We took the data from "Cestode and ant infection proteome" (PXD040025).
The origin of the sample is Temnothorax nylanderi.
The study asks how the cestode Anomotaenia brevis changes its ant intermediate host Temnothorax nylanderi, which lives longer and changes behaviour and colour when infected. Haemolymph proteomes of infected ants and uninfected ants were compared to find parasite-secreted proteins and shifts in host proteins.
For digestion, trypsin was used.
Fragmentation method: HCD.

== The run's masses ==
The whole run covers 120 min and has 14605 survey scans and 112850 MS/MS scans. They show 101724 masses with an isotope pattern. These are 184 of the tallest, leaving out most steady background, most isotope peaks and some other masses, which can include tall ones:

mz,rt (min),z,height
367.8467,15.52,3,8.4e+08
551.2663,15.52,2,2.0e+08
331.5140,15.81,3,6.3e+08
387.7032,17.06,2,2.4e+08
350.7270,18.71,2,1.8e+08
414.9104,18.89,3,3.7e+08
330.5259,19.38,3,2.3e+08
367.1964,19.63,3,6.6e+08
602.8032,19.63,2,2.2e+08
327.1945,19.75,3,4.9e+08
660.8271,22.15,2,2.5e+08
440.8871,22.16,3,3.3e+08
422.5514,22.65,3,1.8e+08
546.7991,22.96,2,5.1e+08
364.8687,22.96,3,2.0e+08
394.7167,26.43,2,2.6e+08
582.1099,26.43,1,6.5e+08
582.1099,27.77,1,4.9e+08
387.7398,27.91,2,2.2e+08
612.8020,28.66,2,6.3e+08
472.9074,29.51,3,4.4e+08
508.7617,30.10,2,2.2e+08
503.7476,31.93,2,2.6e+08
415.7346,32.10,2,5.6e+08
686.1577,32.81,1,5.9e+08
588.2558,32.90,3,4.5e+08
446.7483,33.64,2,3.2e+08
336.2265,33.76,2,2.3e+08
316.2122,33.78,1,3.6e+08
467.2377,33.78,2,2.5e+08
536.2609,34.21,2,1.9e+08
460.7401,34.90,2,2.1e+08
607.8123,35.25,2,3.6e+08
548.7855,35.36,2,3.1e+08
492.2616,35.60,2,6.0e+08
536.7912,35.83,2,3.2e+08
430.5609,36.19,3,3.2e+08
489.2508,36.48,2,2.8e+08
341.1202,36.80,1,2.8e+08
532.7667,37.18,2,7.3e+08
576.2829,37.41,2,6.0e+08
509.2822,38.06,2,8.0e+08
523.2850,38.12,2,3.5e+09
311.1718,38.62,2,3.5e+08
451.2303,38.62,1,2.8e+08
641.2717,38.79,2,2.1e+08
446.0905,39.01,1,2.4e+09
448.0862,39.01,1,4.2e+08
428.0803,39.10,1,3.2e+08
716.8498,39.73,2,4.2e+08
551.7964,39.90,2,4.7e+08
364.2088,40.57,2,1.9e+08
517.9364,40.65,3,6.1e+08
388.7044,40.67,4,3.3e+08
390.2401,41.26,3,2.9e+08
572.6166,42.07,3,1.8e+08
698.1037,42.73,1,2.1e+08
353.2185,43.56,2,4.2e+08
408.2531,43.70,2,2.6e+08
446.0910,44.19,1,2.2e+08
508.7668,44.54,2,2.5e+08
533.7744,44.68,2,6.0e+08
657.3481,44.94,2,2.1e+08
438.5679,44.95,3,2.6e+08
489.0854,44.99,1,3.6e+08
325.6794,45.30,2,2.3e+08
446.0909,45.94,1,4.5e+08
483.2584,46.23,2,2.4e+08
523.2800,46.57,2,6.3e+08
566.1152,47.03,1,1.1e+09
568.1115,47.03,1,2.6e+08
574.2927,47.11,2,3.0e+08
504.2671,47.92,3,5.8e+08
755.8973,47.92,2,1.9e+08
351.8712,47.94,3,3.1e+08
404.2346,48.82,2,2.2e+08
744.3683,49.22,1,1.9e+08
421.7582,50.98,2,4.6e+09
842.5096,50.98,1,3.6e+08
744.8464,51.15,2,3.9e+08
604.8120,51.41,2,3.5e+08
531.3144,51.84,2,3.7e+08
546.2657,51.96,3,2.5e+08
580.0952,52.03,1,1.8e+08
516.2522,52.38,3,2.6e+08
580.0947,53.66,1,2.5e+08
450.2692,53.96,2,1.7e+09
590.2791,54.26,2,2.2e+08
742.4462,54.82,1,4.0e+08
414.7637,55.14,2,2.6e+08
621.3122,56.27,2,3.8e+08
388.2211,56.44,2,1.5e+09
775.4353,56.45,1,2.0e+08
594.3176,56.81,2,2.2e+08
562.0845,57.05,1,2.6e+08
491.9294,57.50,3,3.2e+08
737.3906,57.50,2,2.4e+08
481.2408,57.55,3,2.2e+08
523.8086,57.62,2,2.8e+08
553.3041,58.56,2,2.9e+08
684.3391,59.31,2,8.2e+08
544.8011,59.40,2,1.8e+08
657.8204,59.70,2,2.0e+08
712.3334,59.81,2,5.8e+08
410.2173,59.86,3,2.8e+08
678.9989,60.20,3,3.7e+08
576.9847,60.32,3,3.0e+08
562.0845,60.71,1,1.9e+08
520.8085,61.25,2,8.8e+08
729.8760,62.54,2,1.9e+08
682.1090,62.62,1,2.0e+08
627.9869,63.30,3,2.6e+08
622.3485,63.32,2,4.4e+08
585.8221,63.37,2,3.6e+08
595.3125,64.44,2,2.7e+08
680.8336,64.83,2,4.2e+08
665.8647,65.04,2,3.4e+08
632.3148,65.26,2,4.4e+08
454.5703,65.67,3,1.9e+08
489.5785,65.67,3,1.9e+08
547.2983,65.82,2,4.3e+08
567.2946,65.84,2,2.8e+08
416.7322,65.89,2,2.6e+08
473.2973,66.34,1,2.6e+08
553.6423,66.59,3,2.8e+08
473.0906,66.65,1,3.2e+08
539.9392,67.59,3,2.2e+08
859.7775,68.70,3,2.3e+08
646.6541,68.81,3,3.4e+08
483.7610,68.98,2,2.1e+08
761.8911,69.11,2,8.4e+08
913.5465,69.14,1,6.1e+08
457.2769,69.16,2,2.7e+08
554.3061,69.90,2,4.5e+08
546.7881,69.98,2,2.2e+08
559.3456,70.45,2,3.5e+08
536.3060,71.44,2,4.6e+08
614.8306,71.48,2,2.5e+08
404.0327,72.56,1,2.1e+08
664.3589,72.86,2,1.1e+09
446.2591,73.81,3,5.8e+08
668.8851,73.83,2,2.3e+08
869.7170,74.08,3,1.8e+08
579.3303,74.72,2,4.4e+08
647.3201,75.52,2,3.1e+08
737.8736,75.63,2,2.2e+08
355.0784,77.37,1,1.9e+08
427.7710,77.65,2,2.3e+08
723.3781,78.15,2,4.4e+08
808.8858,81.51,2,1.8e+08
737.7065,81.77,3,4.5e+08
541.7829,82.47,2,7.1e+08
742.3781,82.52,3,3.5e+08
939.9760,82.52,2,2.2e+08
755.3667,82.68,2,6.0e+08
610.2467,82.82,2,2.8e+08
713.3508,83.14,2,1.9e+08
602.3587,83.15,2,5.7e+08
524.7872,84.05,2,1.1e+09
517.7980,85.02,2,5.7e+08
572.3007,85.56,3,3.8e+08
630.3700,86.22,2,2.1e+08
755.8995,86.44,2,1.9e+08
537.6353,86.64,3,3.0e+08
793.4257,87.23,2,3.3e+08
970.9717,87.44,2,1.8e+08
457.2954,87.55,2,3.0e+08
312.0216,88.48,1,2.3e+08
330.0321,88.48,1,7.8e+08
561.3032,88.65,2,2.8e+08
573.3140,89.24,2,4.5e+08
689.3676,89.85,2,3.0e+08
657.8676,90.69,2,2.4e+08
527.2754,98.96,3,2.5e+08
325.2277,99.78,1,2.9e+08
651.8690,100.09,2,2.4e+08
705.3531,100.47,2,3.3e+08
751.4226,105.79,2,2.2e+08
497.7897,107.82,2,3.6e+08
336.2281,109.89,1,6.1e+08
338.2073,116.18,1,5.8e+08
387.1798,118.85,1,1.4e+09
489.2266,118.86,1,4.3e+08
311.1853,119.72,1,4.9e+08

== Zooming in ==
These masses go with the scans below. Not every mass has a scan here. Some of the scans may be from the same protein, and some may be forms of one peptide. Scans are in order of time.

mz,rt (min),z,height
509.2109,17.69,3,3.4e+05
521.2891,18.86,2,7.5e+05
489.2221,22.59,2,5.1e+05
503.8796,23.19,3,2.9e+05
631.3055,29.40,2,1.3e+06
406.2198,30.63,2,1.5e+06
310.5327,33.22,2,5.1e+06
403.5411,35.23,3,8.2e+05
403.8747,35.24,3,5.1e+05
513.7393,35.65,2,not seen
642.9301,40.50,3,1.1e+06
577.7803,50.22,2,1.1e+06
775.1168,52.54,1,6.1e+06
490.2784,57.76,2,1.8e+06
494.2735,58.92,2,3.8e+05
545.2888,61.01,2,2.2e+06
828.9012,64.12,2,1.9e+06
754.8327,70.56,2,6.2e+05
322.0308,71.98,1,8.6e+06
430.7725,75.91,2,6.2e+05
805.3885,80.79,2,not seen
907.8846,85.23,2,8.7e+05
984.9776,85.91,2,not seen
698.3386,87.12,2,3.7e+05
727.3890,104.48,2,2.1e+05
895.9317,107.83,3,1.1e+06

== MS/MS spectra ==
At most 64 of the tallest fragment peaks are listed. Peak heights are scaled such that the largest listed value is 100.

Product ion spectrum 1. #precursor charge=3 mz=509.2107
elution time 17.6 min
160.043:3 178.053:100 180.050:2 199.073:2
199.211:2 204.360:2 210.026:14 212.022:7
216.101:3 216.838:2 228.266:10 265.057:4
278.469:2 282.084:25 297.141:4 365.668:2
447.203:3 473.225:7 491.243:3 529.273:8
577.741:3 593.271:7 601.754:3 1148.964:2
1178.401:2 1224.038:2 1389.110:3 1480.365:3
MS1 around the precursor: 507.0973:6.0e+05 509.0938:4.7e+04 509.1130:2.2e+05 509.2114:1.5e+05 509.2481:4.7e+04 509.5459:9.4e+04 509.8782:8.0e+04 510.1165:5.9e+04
Top candidate: NEQC(cam)TYHPM(ox)SSR
Match probability: 90%
Marked peaks:
- 216.101: a2
- 297.141: y5++
- 365.668: y6++
- 447.203: y7++
- 529.273: y5-CH4SO
- 577.741: y9++
- 593.271: y5

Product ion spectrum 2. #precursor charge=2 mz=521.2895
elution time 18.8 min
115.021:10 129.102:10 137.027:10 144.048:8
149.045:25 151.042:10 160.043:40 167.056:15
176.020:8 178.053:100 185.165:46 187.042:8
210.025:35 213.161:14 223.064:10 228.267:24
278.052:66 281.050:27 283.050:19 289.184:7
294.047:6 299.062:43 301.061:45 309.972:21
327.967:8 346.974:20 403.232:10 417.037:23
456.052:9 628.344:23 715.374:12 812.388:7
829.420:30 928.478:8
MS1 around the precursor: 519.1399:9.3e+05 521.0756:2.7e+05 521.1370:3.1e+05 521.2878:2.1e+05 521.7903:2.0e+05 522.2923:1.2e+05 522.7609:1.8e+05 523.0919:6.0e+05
Top candidate: IVNSPQGQAK
Match probability: 95%
Marked peaks:
- 129.102: y1-H2O
- 185.165: a2
- 213.161: b2
- 403.232: y4
- 628.344: y6
- 715.374: y7
- 812.388: y8-NH3
- 829.420: y8

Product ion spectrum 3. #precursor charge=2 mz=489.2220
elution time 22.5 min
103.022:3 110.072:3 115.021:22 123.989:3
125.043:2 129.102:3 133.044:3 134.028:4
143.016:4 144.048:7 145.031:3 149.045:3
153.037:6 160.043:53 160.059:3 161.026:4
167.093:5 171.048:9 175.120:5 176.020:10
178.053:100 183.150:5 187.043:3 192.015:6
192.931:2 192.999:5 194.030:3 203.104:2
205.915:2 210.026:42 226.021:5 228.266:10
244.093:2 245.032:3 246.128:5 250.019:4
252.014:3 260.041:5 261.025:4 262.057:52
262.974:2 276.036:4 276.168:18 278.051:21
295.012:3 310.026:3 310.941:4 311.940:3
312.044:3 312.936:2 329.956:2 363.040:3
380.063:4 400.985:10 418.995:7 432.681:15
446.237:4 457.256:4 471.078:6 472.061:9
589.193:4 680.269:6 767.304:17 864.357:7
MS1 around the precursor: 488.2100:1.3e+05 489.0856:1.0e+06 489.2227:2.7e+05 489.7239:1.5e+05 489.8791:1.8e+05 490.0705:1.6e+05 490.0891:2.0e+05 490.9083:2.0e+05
Top candidate: LPSC(cam)EDTR
Match probability: 85%
Marked peaks:
- 133.044: imm(C(cam))
- 175.120: y1
- 183.150: a2
- 276.168: y2
- 432.681: y7++
- 680.269: y5
- 767.304: y6
- 864.357: y7

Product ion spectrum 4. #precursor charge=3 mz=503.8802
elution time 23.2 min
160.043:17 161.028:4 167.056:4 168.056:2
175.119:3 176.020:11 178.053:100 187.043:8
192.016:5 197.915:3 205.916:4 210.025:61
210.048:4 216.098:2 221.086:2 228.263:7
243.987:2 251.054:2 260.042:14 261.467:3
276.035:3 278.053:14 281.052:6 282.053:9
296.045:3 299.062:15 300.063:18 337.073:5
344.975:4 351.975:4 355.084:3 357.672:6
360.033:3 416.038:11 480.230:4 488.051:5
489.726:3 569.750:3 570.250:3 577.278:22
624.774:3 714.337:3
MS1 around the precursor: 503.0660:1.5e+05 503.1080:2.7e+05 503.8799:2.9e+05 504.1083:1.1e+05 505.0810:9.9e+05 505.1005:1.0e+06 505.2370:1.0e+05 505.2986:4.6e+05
Top candidate: NEQC(cam)TYHPMSSR
Match probability: 90%
Marked peaks:
- 175.119: y1
- 216.098: a2
- 357.672: y6++
- 480.230: y4
- 489.726: y8++
- 577.278: y5
- 624.774: y10-H2O++
- 714.337: y6

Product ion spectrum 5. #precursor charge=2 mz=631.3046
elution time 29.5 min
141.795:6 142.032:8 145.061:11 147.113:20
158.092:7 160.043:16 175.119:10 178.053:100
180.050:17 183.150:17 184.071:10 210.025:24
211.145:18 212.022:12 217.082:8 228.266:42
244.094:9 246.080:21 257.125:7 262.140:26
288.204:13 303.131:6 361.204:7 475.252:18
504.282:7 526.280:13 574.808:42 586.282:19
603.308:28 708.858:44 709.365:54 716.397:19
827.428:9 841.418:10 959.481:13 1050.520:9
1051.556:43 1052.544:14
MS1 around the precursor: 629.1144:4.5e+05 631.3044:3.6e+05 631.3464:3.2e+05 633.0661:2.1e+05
Top candidate: GSGTDQIQNVDK
Match probability: 99%
Marked peaks:
- 145.061: b2
- 147.113: y1
- 184.071: b3-H2O
- 262.140: y2
- 303.131: b4
- 475.252: y4
- 586.282: y5-NH3
- 603.308: y5
- 716.397: y6
- 827.428: y7-NH3
- 959.481: y8

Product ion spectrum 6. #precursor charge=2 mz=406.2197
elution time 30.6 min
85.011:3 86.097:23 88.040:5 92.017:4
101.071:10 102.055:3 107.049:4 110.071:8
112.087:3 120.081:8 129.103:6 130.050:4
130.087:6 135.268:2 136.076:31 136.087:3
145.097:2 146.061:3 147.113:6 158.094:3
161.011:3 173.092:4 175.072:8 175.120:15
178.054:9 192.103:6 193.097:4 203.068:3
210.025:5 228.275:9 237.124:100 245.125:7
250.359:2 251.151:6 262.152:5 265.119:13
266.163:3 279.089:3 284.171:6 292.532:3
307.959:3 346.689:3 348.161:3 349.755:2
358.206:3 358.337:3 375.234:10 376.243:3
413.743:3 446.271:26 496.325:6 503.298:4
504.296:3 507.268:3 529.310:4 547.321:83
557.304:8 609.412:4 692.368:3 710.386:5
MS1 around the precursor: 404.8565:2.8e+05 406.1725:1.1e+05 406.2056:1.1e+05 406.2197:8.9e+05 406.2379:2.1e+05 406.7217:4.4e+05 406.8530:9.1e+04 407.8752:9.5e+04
Top candidate: TYTALSR
Match probability: 99%
Marked peaks:
- 86.097: imm(L/I)
- 112.087: imm(R-NH3)
- 136.076: imm(Y)
- 145.097: int. TA-CO
- 158.094: y1-NH3
- 173.092: int. TA
- 175.120: y1
- 237.124: a2
- 245.125: y2-NH3
- 262.152: y2
- 265.119: b2
- 346.689: y6-H2O++
- 348.161: b3-H2O
- 358.206: y3-NH3
- 375.234: y3
- 446.271: y4
- 529.310: y5-H2O
- 547.321: y5
- 692.368: y6-H2O
- 710.386: y6

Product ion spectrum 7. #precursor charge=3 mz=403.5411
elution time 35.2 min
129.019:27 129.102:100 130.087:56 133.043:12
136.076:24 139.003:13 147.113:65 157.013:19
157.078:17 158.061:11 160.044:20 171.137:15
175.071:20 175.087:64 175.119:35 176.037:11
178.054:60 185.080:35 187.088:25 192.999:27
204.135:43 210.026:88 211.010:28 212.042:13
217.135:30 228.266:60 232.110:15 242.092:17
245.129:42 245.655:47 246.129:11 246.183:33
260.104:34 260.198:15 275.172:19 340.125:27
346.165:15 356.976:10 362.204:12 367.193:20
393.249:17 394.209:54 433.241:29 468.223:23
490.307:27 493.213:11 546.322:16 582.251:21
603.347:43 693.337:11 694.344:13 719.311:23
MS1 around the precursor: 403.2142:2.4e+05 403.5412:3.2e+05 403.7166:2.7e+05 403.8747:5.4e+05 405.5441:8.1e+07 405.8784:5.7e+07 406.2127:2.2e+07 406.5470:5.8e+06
Top candidate: DSHLEHPFVK
Match probability: 99%
Marked peaks:
- 129.102: y1-H2O
- 130.087: y1-NH3
- 147.113: y1
- 175.071: a2
- 245.655: y4++
- 246.183: y2
- 340.125: b3
- 393.249: y3
- 490.307: y4
- 582.251: b5
- 719.311: b6

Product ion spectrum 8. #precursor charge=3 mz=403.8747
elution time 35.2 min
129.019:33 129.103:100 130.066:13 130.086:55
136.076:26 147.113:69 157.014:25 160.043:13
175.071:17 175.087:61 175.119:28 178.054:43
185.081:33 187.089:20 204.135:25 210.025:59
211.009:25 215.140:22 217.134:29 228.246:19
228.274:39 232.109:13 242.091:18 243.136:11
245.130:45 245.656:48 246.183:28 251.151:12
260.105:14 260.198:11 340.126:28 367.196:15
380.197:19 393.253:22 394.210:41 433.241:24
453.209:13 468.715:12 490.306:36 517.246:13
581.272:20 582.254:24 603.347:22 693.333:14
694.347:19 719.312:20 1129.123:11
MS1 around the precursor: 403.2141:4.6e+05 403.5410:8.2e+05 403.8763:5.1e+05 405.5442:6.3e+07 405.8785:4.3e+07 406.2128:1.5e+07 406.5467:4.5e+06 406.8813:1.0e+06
Top candidate: DSHLEHPFVK with an M+1 precursor
Match probability: 99%
Marked peaks:
- 129.103: y1-H2O
- 130.086: y1-NH3
- 147.113: y1
- 175.071: a2
- 245.656: y4++
- 246.183: y2
- 340.126: b3
- 380.197: int. HLE
- 393.253: y3
- 453.209: b4
- 490.306: y4
- 582.254: b5
- 719.312: b6

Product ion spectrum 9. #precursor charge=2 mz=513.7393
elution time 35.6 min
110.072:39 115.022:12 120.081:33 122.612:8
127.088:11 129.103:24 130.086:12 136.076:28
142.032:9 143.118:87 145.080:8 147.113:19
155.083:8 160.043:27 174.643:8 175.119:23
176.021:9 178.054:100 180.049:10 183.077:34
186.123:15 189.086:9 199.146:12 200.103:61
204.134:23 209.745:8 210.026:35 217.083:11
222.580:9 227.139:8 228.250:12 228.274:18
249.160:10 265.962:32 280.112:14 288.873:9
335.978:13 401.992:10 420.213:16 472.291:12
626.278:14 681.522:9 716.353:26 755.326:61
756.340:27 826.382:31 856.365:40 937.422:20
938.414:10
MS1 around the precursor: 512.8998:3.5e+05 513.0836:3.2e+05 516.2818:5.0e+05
Top candidate: AQAGFMSEGK with an M+1 precursor
Match probability: 90%
Marked peaks:
- 120.081: imm(F)
- 129.103: y1-H2O
- 130.086: y1-NH3
- 147.113: y1
- 183.077: b2-NH3
- 186.123: y2-H2O
- 200.103: b2
- 204.134: y2
- 420.213: y4
- 755.326: y7
- 826.382: y8
- 937.422: y9-NH3

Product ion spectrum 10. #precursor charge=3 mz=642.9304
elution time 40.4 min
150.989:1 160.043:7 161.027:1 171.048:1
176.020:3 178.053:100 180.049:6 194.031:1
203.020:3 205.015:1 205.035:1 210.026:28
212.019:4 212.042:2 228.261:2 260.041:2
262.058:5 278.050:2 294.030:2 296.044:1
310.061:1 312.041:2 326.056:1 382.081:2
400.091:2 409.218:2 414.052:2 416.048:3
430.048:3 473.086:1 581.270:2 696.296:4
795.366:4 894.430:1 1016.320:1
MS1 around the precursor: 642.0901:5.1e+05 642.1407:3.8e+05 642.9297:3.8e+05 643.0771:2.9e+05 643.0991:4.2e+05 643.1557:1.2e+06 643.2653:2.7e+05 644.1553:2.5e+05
Top candidate: QTC(cam)GDHSSC(cam)VVDGDSFR
Match probability: 90%
Marked peaks:
- 409.218: y3
- 581.270: y5
- 696.296: y6
- 795.366: y7
- 894.430: y8
- 1016.320: b9-NH3

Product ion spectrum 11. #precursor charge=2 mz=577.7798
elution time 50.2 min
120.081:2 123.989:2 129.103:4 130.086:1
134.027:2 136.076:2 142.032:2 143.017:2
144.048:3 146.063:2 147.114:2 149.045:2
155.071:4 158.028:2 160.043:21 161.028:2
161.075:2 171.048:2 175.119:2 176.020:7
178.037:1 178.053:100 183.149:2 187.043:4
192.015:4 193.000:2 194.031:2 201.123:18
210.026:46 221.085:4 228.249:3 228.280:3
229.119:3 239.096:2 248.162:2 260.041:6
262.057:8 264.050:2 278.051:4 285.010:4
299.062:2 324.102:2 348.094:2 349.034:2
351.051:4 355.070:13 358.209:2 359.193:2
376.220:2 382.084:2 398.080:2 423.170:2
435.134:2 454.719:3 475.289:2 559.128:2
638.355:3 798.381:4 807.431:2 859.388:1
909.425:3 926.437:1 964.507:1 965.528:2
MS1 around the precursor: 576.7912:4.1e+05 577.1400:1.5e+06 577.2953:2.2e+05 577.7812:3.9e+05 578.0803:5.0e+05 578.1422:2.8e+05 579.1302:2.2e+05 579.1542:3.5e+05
Top candidate: DLQC(cam)YVQTK
Match probability: 90%
Marked peaks:
- 129.103: y1-H2O
- 130.086: y1-NH3
- 136.076: imm(Y)
- 147.114: y1
- 201.123: a2
- 229.119: b2
- 248.162: y2
- 358.209: y3-H2O
- 359.193: y3-NH3
- 376.220: y3
- 454.719: y7-H2O++
- 475.289: y4
- 638.355: y5
- 798.381: y6
- 909.425: y7-NH3
- 926.437: y7

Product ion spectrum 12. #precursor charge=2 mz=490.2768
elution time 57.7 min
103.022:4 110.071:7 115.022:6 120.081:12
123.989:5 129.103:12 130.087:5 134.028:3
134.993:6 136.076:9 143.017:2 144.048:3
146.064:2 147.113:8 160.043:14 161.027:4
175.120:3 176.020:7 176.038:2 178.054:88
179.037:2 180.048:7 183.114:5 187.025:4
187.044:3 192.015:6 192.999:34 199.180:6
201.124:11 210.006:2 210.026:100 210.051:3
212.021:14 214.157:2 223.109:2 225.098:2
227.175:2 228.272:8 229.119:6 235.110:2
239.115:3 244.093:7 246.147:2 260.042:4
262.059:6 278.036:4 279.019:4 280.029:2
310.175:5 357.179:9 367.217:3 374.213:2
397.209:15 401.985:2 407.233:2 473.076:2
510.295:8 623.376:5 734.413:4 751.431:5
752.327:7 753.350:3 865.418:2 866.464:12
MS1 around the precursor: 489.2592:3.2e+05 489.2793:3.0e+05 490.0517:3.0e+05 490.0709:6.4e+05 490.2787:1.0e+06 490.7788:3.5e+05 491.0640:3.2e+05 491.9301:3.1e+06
Top candidate: LDQIISYK
Match probability: 99%
Marked peaks:
- 129.103: y1-H2O
- 130.087: y1-NH3
- 136.076: imm(Y)
- 147.113: y1
- 201.124: a2
- 229.119: b2
- 310.175: y2
- 357.179: b3
- 367.217: y6-H2O++
- 397.209: y3
- 510.295: y4
- 623.376: y5
- 734.413: y6-NH3
- 751.431: y6
- 866.464: y7

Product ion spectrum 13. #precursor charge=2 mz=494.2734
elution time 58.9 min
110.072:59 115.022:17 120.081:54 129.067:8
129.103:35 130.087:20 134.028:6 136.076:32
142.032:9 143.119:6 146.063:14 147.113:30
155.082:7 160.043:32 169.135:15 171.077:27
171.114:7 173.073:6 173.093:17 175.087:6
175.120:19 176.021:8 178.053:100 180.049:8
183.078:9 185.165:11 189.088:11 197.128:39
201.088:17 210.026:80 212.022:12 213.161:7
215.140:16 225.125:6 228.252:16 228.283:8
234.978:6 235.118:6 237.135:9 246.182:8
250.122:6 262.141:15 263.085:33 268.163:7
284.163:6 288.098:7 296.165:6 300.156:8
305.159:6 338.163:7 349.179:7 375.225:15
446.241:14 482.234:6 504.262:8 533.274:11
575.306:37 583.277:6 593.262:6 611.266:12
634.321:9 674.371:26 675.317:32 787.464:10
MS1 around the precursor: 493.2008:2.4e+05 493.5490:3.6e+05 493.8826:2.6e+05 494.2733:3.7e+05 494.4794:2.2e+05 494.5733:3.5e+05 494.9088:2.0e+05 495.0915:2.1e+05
Top candidate: EAIVAELDK
Match probability: 99%
Marked peaks:
- 129.103: y1-H2O
- 130.087: y1-NH3
- 147.113: y1
- 173.093: a2
- 183.078: b2-H2O
- 201.088: b2
- 262.141: y2
- 296.165: b3-H2O
- 375.225: y3
- 504.262: y4
- 575.306: y5
- 674.371: y6
- 787.464: y7

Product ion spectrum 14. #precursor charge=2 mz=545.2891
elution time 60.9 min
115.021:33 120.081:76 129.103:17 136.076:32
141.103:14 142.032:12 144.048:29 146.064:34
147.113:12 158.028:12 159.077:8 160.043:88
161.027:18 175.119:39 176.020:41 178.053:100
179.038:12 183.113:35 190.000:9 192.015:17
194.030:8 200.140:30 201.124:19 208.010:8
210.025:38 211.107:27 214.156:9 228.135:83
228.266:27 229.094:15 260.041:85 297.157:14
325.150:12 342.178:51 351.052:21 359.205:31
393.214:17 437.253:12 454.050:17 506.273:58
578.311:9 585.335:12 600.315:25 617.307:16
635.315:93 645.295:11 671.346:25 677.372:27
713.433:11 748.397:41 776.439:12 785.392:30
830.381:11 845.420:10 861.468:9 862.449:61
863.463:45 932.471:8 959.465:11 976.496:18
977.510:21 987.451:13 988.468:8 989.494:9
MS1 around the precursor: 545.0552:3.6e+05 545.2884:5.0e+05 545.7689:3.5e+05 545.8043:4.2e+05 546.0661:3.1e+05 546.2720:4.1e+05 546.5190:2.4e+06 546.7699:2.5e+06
Top candidate: LNNIEFPSR
Match probability: 99%
Marked peaks:
- 120.081: imm(F)
- 175.119: y1
- 200.140: a2
- 211.107: b2-NH3
- 228.135: b2
- 325.150: b3-NH3
- 342.178: b3
- 359.205: y3
- 437.253: b4-H2O
- 506.273: y4
- 617.307: y5-H2O
- 635.315: y5
- 748.397: y6
- 845.420: y7-NH3
- 862.449: y7
- 959.465: y8-NH3
- 976.496: y8

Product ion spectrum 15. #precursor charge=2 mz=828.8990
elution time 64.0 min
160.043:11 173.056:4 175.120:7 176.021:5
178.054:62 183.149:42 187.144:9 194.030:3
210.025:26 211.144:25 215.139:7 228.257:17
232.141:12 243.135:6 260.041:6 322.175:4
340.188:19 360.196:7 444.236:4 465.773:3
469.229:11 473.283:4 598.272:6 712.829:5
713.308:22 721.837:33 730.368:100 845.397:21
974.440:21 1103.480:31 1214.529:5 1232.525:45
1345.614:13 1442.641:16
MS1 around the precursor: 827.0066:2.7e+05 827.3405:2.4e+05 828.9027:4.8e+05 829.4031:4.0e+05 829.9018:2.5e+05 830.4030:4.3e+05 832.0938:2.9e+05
Top candidate: ITPLEEEDPC(cam)IQGR
Match probability: 99%
Marked peaks:
- 175.120: y1
- 183.149: int. PL-CO
- 187.144: a2
- 211.144: int. PL
- 215.139: b2
- 232.141: y2
- 243.135: int. LE
- 322.175: int. PLE-H2O
- 340.188: int. PLE
- 360.196: y3
- 469.229: int. PLEE
- 473.283: y4
- 598.272: int. PLEEE
- 712.829: y12-H2O++
- 721.837: y12++
- 730.368: y6
- 845.397: y7
- 974.440: y8
- 1103.480: y9
- 1214.529: y10-H2O
- 1232.525: y10
- 1345.614: y11
- 1442.641: y12

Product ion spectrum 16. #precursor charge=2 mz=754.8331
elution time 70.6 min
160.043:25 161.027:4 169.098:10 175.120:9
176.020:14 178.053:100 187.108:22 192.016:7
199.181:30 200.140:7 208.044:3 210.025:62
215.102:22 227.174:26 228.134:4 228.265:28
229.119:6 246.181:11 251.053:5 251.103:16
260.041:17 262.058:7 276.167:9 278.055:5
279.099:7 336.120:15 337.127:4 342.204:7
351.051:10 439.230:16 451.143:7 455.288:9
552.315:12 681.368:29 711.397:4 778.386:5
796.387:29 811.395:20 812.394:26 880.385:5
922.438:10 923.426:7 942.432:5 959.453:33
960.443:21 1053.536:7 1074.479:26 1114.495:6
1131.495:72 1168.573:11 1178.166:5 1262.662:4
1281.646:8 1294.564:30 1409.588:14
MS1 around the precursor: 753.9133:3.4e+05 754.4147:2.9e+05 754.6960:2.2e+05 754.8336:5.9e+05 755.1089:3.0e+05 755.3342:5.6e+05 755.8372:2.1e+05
Top candidate: VDYGDYDELYTR
Match probability: 99%
Marked peaks:
- 175.120: y1
- 187.108: a2
- 215.102: b2
- 276.167: y2
- 336.120: int. DYG
- 439.230: y3
- 552.315: y4
- 681.368: y5
- 778.386: y6-H2O
- 796.387: y6
- 942.432: y7-NH3
- 959.453: y7
- 1074.479: y8
- 1131.495: y9
- 1294.564: y10
- 1409.588: y11

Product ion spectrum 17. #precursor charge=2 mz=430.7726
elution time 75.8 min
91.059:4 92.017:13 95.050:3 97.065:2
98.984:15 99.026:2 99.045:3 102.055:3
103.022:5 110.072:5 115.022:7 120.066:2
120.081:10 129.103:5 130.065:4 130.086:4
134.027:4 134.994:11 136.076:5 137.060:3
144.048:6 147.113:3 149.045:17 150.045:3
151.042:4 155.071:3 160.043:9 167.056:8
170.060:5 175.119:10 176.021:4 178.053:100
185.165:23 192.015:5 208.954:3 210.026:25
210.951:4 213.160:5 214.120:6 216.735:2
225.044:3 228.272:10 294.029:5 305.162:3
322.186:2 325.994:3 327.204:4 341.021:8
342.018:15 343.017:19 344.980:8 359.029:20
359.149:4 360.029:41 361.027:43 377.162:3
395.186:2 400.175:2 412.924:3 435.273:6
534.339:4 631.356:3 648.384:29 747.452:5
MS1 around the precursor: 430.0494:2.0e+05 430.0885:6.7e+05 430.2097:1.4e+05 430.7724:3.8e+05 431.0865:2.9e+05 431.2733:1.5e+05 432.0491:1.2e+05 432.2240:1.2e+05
Top candidate: LVNVIFR
Match probability: 99%
Marked peaks:
- 120.081: imm(F)
- 175.119: y1
- 185.165: a2
- 213.160: b2
- 305.162: y2-NH3
- 322.186: y2
- 327.204: b3
- 435.273: y3
- 534.339: y4
- 631.356: y5-NH3
- 648.384: y5
- 747.452: y6

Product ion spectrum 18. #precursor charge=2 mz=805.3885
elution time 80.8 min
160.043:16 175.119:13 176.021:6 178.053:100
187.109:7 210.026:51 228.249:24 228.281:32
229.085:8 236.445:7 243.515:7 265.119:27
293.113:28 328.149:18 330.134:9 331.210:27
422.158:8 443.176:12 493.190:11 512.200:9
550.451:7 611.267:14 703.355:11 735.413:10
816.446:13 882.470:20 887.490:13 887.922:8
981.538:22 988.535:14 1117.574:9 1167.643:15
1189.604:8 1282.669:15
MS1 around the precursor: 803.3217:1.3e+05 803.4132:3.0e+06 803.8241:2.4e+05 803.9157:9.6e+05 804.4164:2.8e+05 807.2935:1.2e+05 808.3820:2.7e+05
Top candidate: YEEAETALQEALDK
Match probability: 95%
Marked peaks:
- 265.119: a2
- 293.113: b2
- 422.158: b3
- 493.190: b4
- 703.355: y6
- 816.446: y7
- 887.490: y8
- 988.535: y9
- 1117.574: y10

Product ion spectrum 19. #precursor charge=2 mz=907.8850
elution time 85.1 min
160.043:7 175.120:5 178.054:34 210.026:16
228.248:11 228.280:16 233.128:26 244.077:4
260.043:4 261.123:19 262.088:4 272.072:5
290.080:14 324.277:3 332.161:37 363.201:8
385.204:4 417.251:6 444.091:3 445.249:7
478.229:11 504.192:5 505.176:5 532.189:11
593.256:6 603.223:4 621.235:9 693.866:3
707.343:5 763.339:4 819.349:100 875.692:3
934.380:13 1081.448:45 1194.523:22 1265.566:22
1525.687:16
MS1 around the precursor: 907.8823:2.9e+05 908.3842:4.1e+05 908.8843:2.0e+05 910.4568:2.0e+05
Top candidate: EC(cam)PYAIFDPEDDTSR
Match probability: 99%
Marked peaks:
- 175.120: y1
- 233.128: int. PY-CO
- 261.123: int. PY
- 262.088: a2
- 272.072: b2-H2O
- 290.080: b2
- 332.161: int. PYA
- 363.201: y3
- 445.249: int. PYAI
- 478.229: y4
- 532.189: b4-H2O
- 593.256: y5
- 603.223: b5-H2O
- 621.235: b5
- 707.343: int. PYAIFD
- 763.339: y13++
- 819.349: y7
- 934.380: y8
- 1081.448: y9
- 1194.523: y10
- 1265.566: y11
- 1525.687: y13

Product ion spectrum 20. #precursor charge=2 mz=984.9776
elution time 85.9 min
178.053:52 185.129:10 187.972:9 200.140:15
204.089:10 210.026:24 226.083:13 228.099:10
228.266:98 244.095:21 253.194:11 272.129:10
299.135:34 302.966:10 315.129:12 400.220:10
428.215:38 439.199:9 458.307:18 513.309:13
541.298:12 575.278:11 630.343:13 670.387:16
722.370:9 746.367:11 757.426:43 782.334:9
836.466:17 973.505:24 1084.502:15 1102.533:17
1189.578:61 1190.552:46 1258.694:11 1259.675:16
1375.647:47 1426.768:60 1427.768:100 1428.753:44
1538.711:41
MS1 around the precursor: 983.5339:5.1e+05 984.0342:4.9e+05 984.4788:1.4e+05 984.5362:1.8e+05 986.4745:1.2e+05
Top candidate: ASGTIYWSETDSPDVLAR with an M+1 precursor
Match probability: 90%
Marked peaks:
- 299.135: b4-H2O
- 458.307: y4
- 575.278: b6-H2O
- 670.387: y6
- 757.426: y7
- 973.505: y9
- 1102.533: y10
- 1189.578: y11
- 1375.647: y12
- 1538.711: y13

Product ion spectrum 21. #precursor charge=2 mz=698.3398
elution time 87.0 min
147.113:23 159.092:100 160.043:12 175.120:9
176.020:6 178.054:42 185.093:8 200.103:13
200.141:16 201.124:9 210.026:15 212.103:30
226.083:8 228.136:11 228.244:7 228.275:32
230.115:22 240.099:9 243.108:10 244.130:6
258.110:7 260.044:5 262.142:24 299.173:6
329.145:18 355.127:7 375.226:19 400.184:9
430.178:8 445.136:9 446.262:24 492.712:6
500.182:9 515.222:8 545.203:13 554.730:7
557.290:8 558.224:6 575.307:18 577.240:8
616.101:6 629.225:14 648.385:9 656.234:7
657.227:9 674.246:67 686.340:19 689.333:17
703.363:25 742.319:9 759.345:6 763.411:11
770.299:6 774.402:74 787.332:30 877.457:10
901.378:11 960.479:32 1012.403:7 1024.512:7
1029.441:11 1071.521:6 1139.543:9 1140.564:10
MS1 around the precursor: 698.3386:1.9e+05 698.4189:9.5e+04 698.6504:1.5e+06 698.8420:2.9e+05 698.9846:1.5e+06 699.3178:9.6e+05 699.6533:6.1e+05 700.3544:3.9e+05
Top candidate: QQDFNDLFNVR
Match probability: 90%
Marked peaks:
- 175.120: y1
- 240.099: b2-NH3
- 355.127: b3-NH3
- 648.385: y5
- 689.333: precursor-H2O++
- 763.411: y6
- 877.457: y7
- 1024.512: y8
- 1139.543: y9

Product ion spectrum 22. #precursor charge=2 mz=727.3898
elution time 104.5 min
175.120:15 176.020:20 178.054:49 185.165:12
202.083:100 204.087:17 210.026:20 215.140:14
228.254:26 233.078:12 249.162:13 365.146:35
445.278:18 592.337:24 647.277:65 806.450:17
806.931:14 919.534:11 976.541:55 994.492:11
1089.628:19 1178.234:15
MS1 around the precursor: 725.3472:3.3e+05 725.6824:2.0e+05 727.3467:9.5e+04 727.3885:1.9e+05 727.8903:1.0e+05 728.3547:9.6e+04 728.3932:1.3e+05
Top candidate: SNYLGLDVFGQLK
Match probability: 99%
Marked peaks:
- 202.083: b2
- 365.146: b3
- 445.278: y4
- 592.337: y5
- 806.450: y7
- 919.534: y8
- 976.541: y9
- 1089.628: y10

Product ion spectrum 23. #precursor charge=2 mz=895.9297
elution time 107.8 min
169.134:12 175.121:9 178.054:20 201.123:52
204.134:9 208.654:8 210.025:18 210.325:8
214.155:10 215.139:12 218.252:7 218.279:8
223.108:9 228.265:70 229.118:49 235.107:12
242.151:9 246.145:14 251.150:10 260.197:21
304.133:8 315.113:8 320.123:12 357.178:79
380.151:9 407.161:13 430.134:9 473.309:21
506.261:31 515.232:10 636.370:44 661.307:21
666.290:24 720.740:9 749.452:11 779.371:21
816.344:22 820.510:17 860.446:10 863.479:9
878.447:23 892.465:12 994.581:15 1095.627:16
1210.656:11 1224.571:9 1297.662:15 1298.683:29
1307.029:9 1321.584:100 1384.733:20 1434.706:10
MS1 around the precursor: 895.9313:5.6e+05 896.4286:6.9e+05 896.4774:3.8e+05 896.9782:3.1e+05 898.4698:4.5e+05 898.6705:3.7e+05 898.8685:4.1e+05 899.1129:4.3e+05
Top candidate: DLQIPGC(cam)DILC(cam)PFDK
Match probability: 95%
Marked peaks:
- 201.123: a2
- 229.118: b2
- 315.113: int. PGC(cam)
- 357.178: b3
- 506.261: y4
- 661.307: y11++
- 666.290: y5
- 779.371: y6
- 892.465: y7
- 1321.584: y11

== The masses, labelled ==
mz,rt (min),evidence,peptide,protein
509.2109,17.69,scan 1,NEQC(cam)TYHPM(ox)SSR,Nidogen-2 isoform X1 (A0A6J1REG2)
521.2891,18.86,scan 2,IVNSPQGQAK,acid phosphatase (A0A6J1PVP7)
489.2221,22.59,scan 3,LPSC(cam)EDTR,Nidogen-2 isoform X1 (A0A6J1REG2)
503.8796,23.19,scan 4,NEQC(cam)TYHPMSSR,Nidogen-2 isoform X1 (A0A6J1REG2)
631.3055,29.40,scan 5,GSGTDQIQNVDK,Nidogen-2 isoform X1 (A0A6J1REG2)
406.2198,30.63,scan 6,TYTALSR,Nidogen-2 isoform X1 (A0A6J1REG2)
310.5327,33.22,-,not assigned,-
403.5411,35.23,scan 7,DSHLEHPFVK,Coatomer subunit epsilon (A0A6J1QSJ5)
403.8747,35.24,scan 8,DSHLEHPFVK with an M+1 precursor,Coatomer subunit epsilon (A0A6J1QSJ5)
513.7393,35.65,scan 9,AQAGFMSEGK with an M+1 precursor,Nidogen-2 isoform X1 (A0A6J1REG2)
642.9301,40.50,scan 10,QTC(cam)GDHSSC(cam)VVDGDSFR,Nidogen-2 isoform X1 (A0A6J1REG2)
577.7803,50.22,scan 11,DLQC(cam)YVQTK,Nidogen-2 isoform X1 (A0A6J1REG2)
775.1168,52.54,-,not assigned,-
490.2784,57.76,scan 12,LDQIISYK,Nidogen-2 isoform X1 (A0A6J1REG2)
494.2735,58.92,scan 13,EAIVAELDK,Coatomer subunit epsilon (A0A6J1QSJ5)
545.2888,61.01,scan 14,LNNIEFPSR,Nidogen-2 isoform X1 (A0A6J1REG2)
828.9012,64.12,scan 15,ITPLEEEDPC(cam)IQGR,Nidogen-2 isoform X1 (A0A6J1REG2)
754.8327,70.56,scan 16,VDYGDYDELYTR,Nidogen-2 isoform X1 (A0A6J1REG2)
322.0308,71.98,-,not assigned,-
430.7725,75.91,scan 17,LVNVIFR,acid phosphatase (A0A6J1PVP7)
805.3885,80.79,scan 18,YEEAETALQEALDK,Coatomer subunit epsilon (A0A6J1QSJ5)
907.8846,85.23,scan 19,EC(cam)PYAIFDPEDDTSR,Nidogen-2 isoform X1 (A0A6J1REG2)
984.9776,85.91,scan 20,ASGTIYWSETDSPDVLAR with an M+1 precursor,Nidogen-2 isoform X1 (A0A6J1REG2)
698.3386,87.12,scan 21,QQDFNDLFNVR,Coatomer subunit epsilon (A0A6J1QSJ5)
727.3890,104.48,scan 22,SNYLGLDVFGQLK,Nidogen-2 isoform X1 (A0A6J1REG2)
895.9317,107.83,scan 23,DLQIPGC(cam)DILC(cam)PFDK,acid phosphatase (A0A6J1PVP7)

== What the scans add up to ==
- Scans 1, 3, 4, 5, 6, 9, 10, 11, 12, 14, 15, 16, 19, 20 and 22: 14 peptides of Nidogen-2 isoform X1 (LOC112467010, A0A6J1REG2, Temnothorax curvispinosus). These scans cover residues 113-130, 210-219, 225-236, 331-348, 352-358, 418-430, 448-459, 489-511, 536-566, 629-636 and 899-910 of its 1371 residues.
- Scans 2, 17 and 23: 3 peptides of acid phosphatase (LOC112455964, A0A6J1PVP7, Temnothorax curvispinosus). These scans cover residues 32-38, 169-178 and 338-352 of its 404 residues.
- Scans 7, 8, 13, 18 and 21: 4 peptides of Coatomer subunit epsilon (LOC112463345, A0A6J1QSJ5, Temnothorax curvispinosus). These scans cover residues 8-18, 93-101, 226-239 and 273-282 of its 302 residues.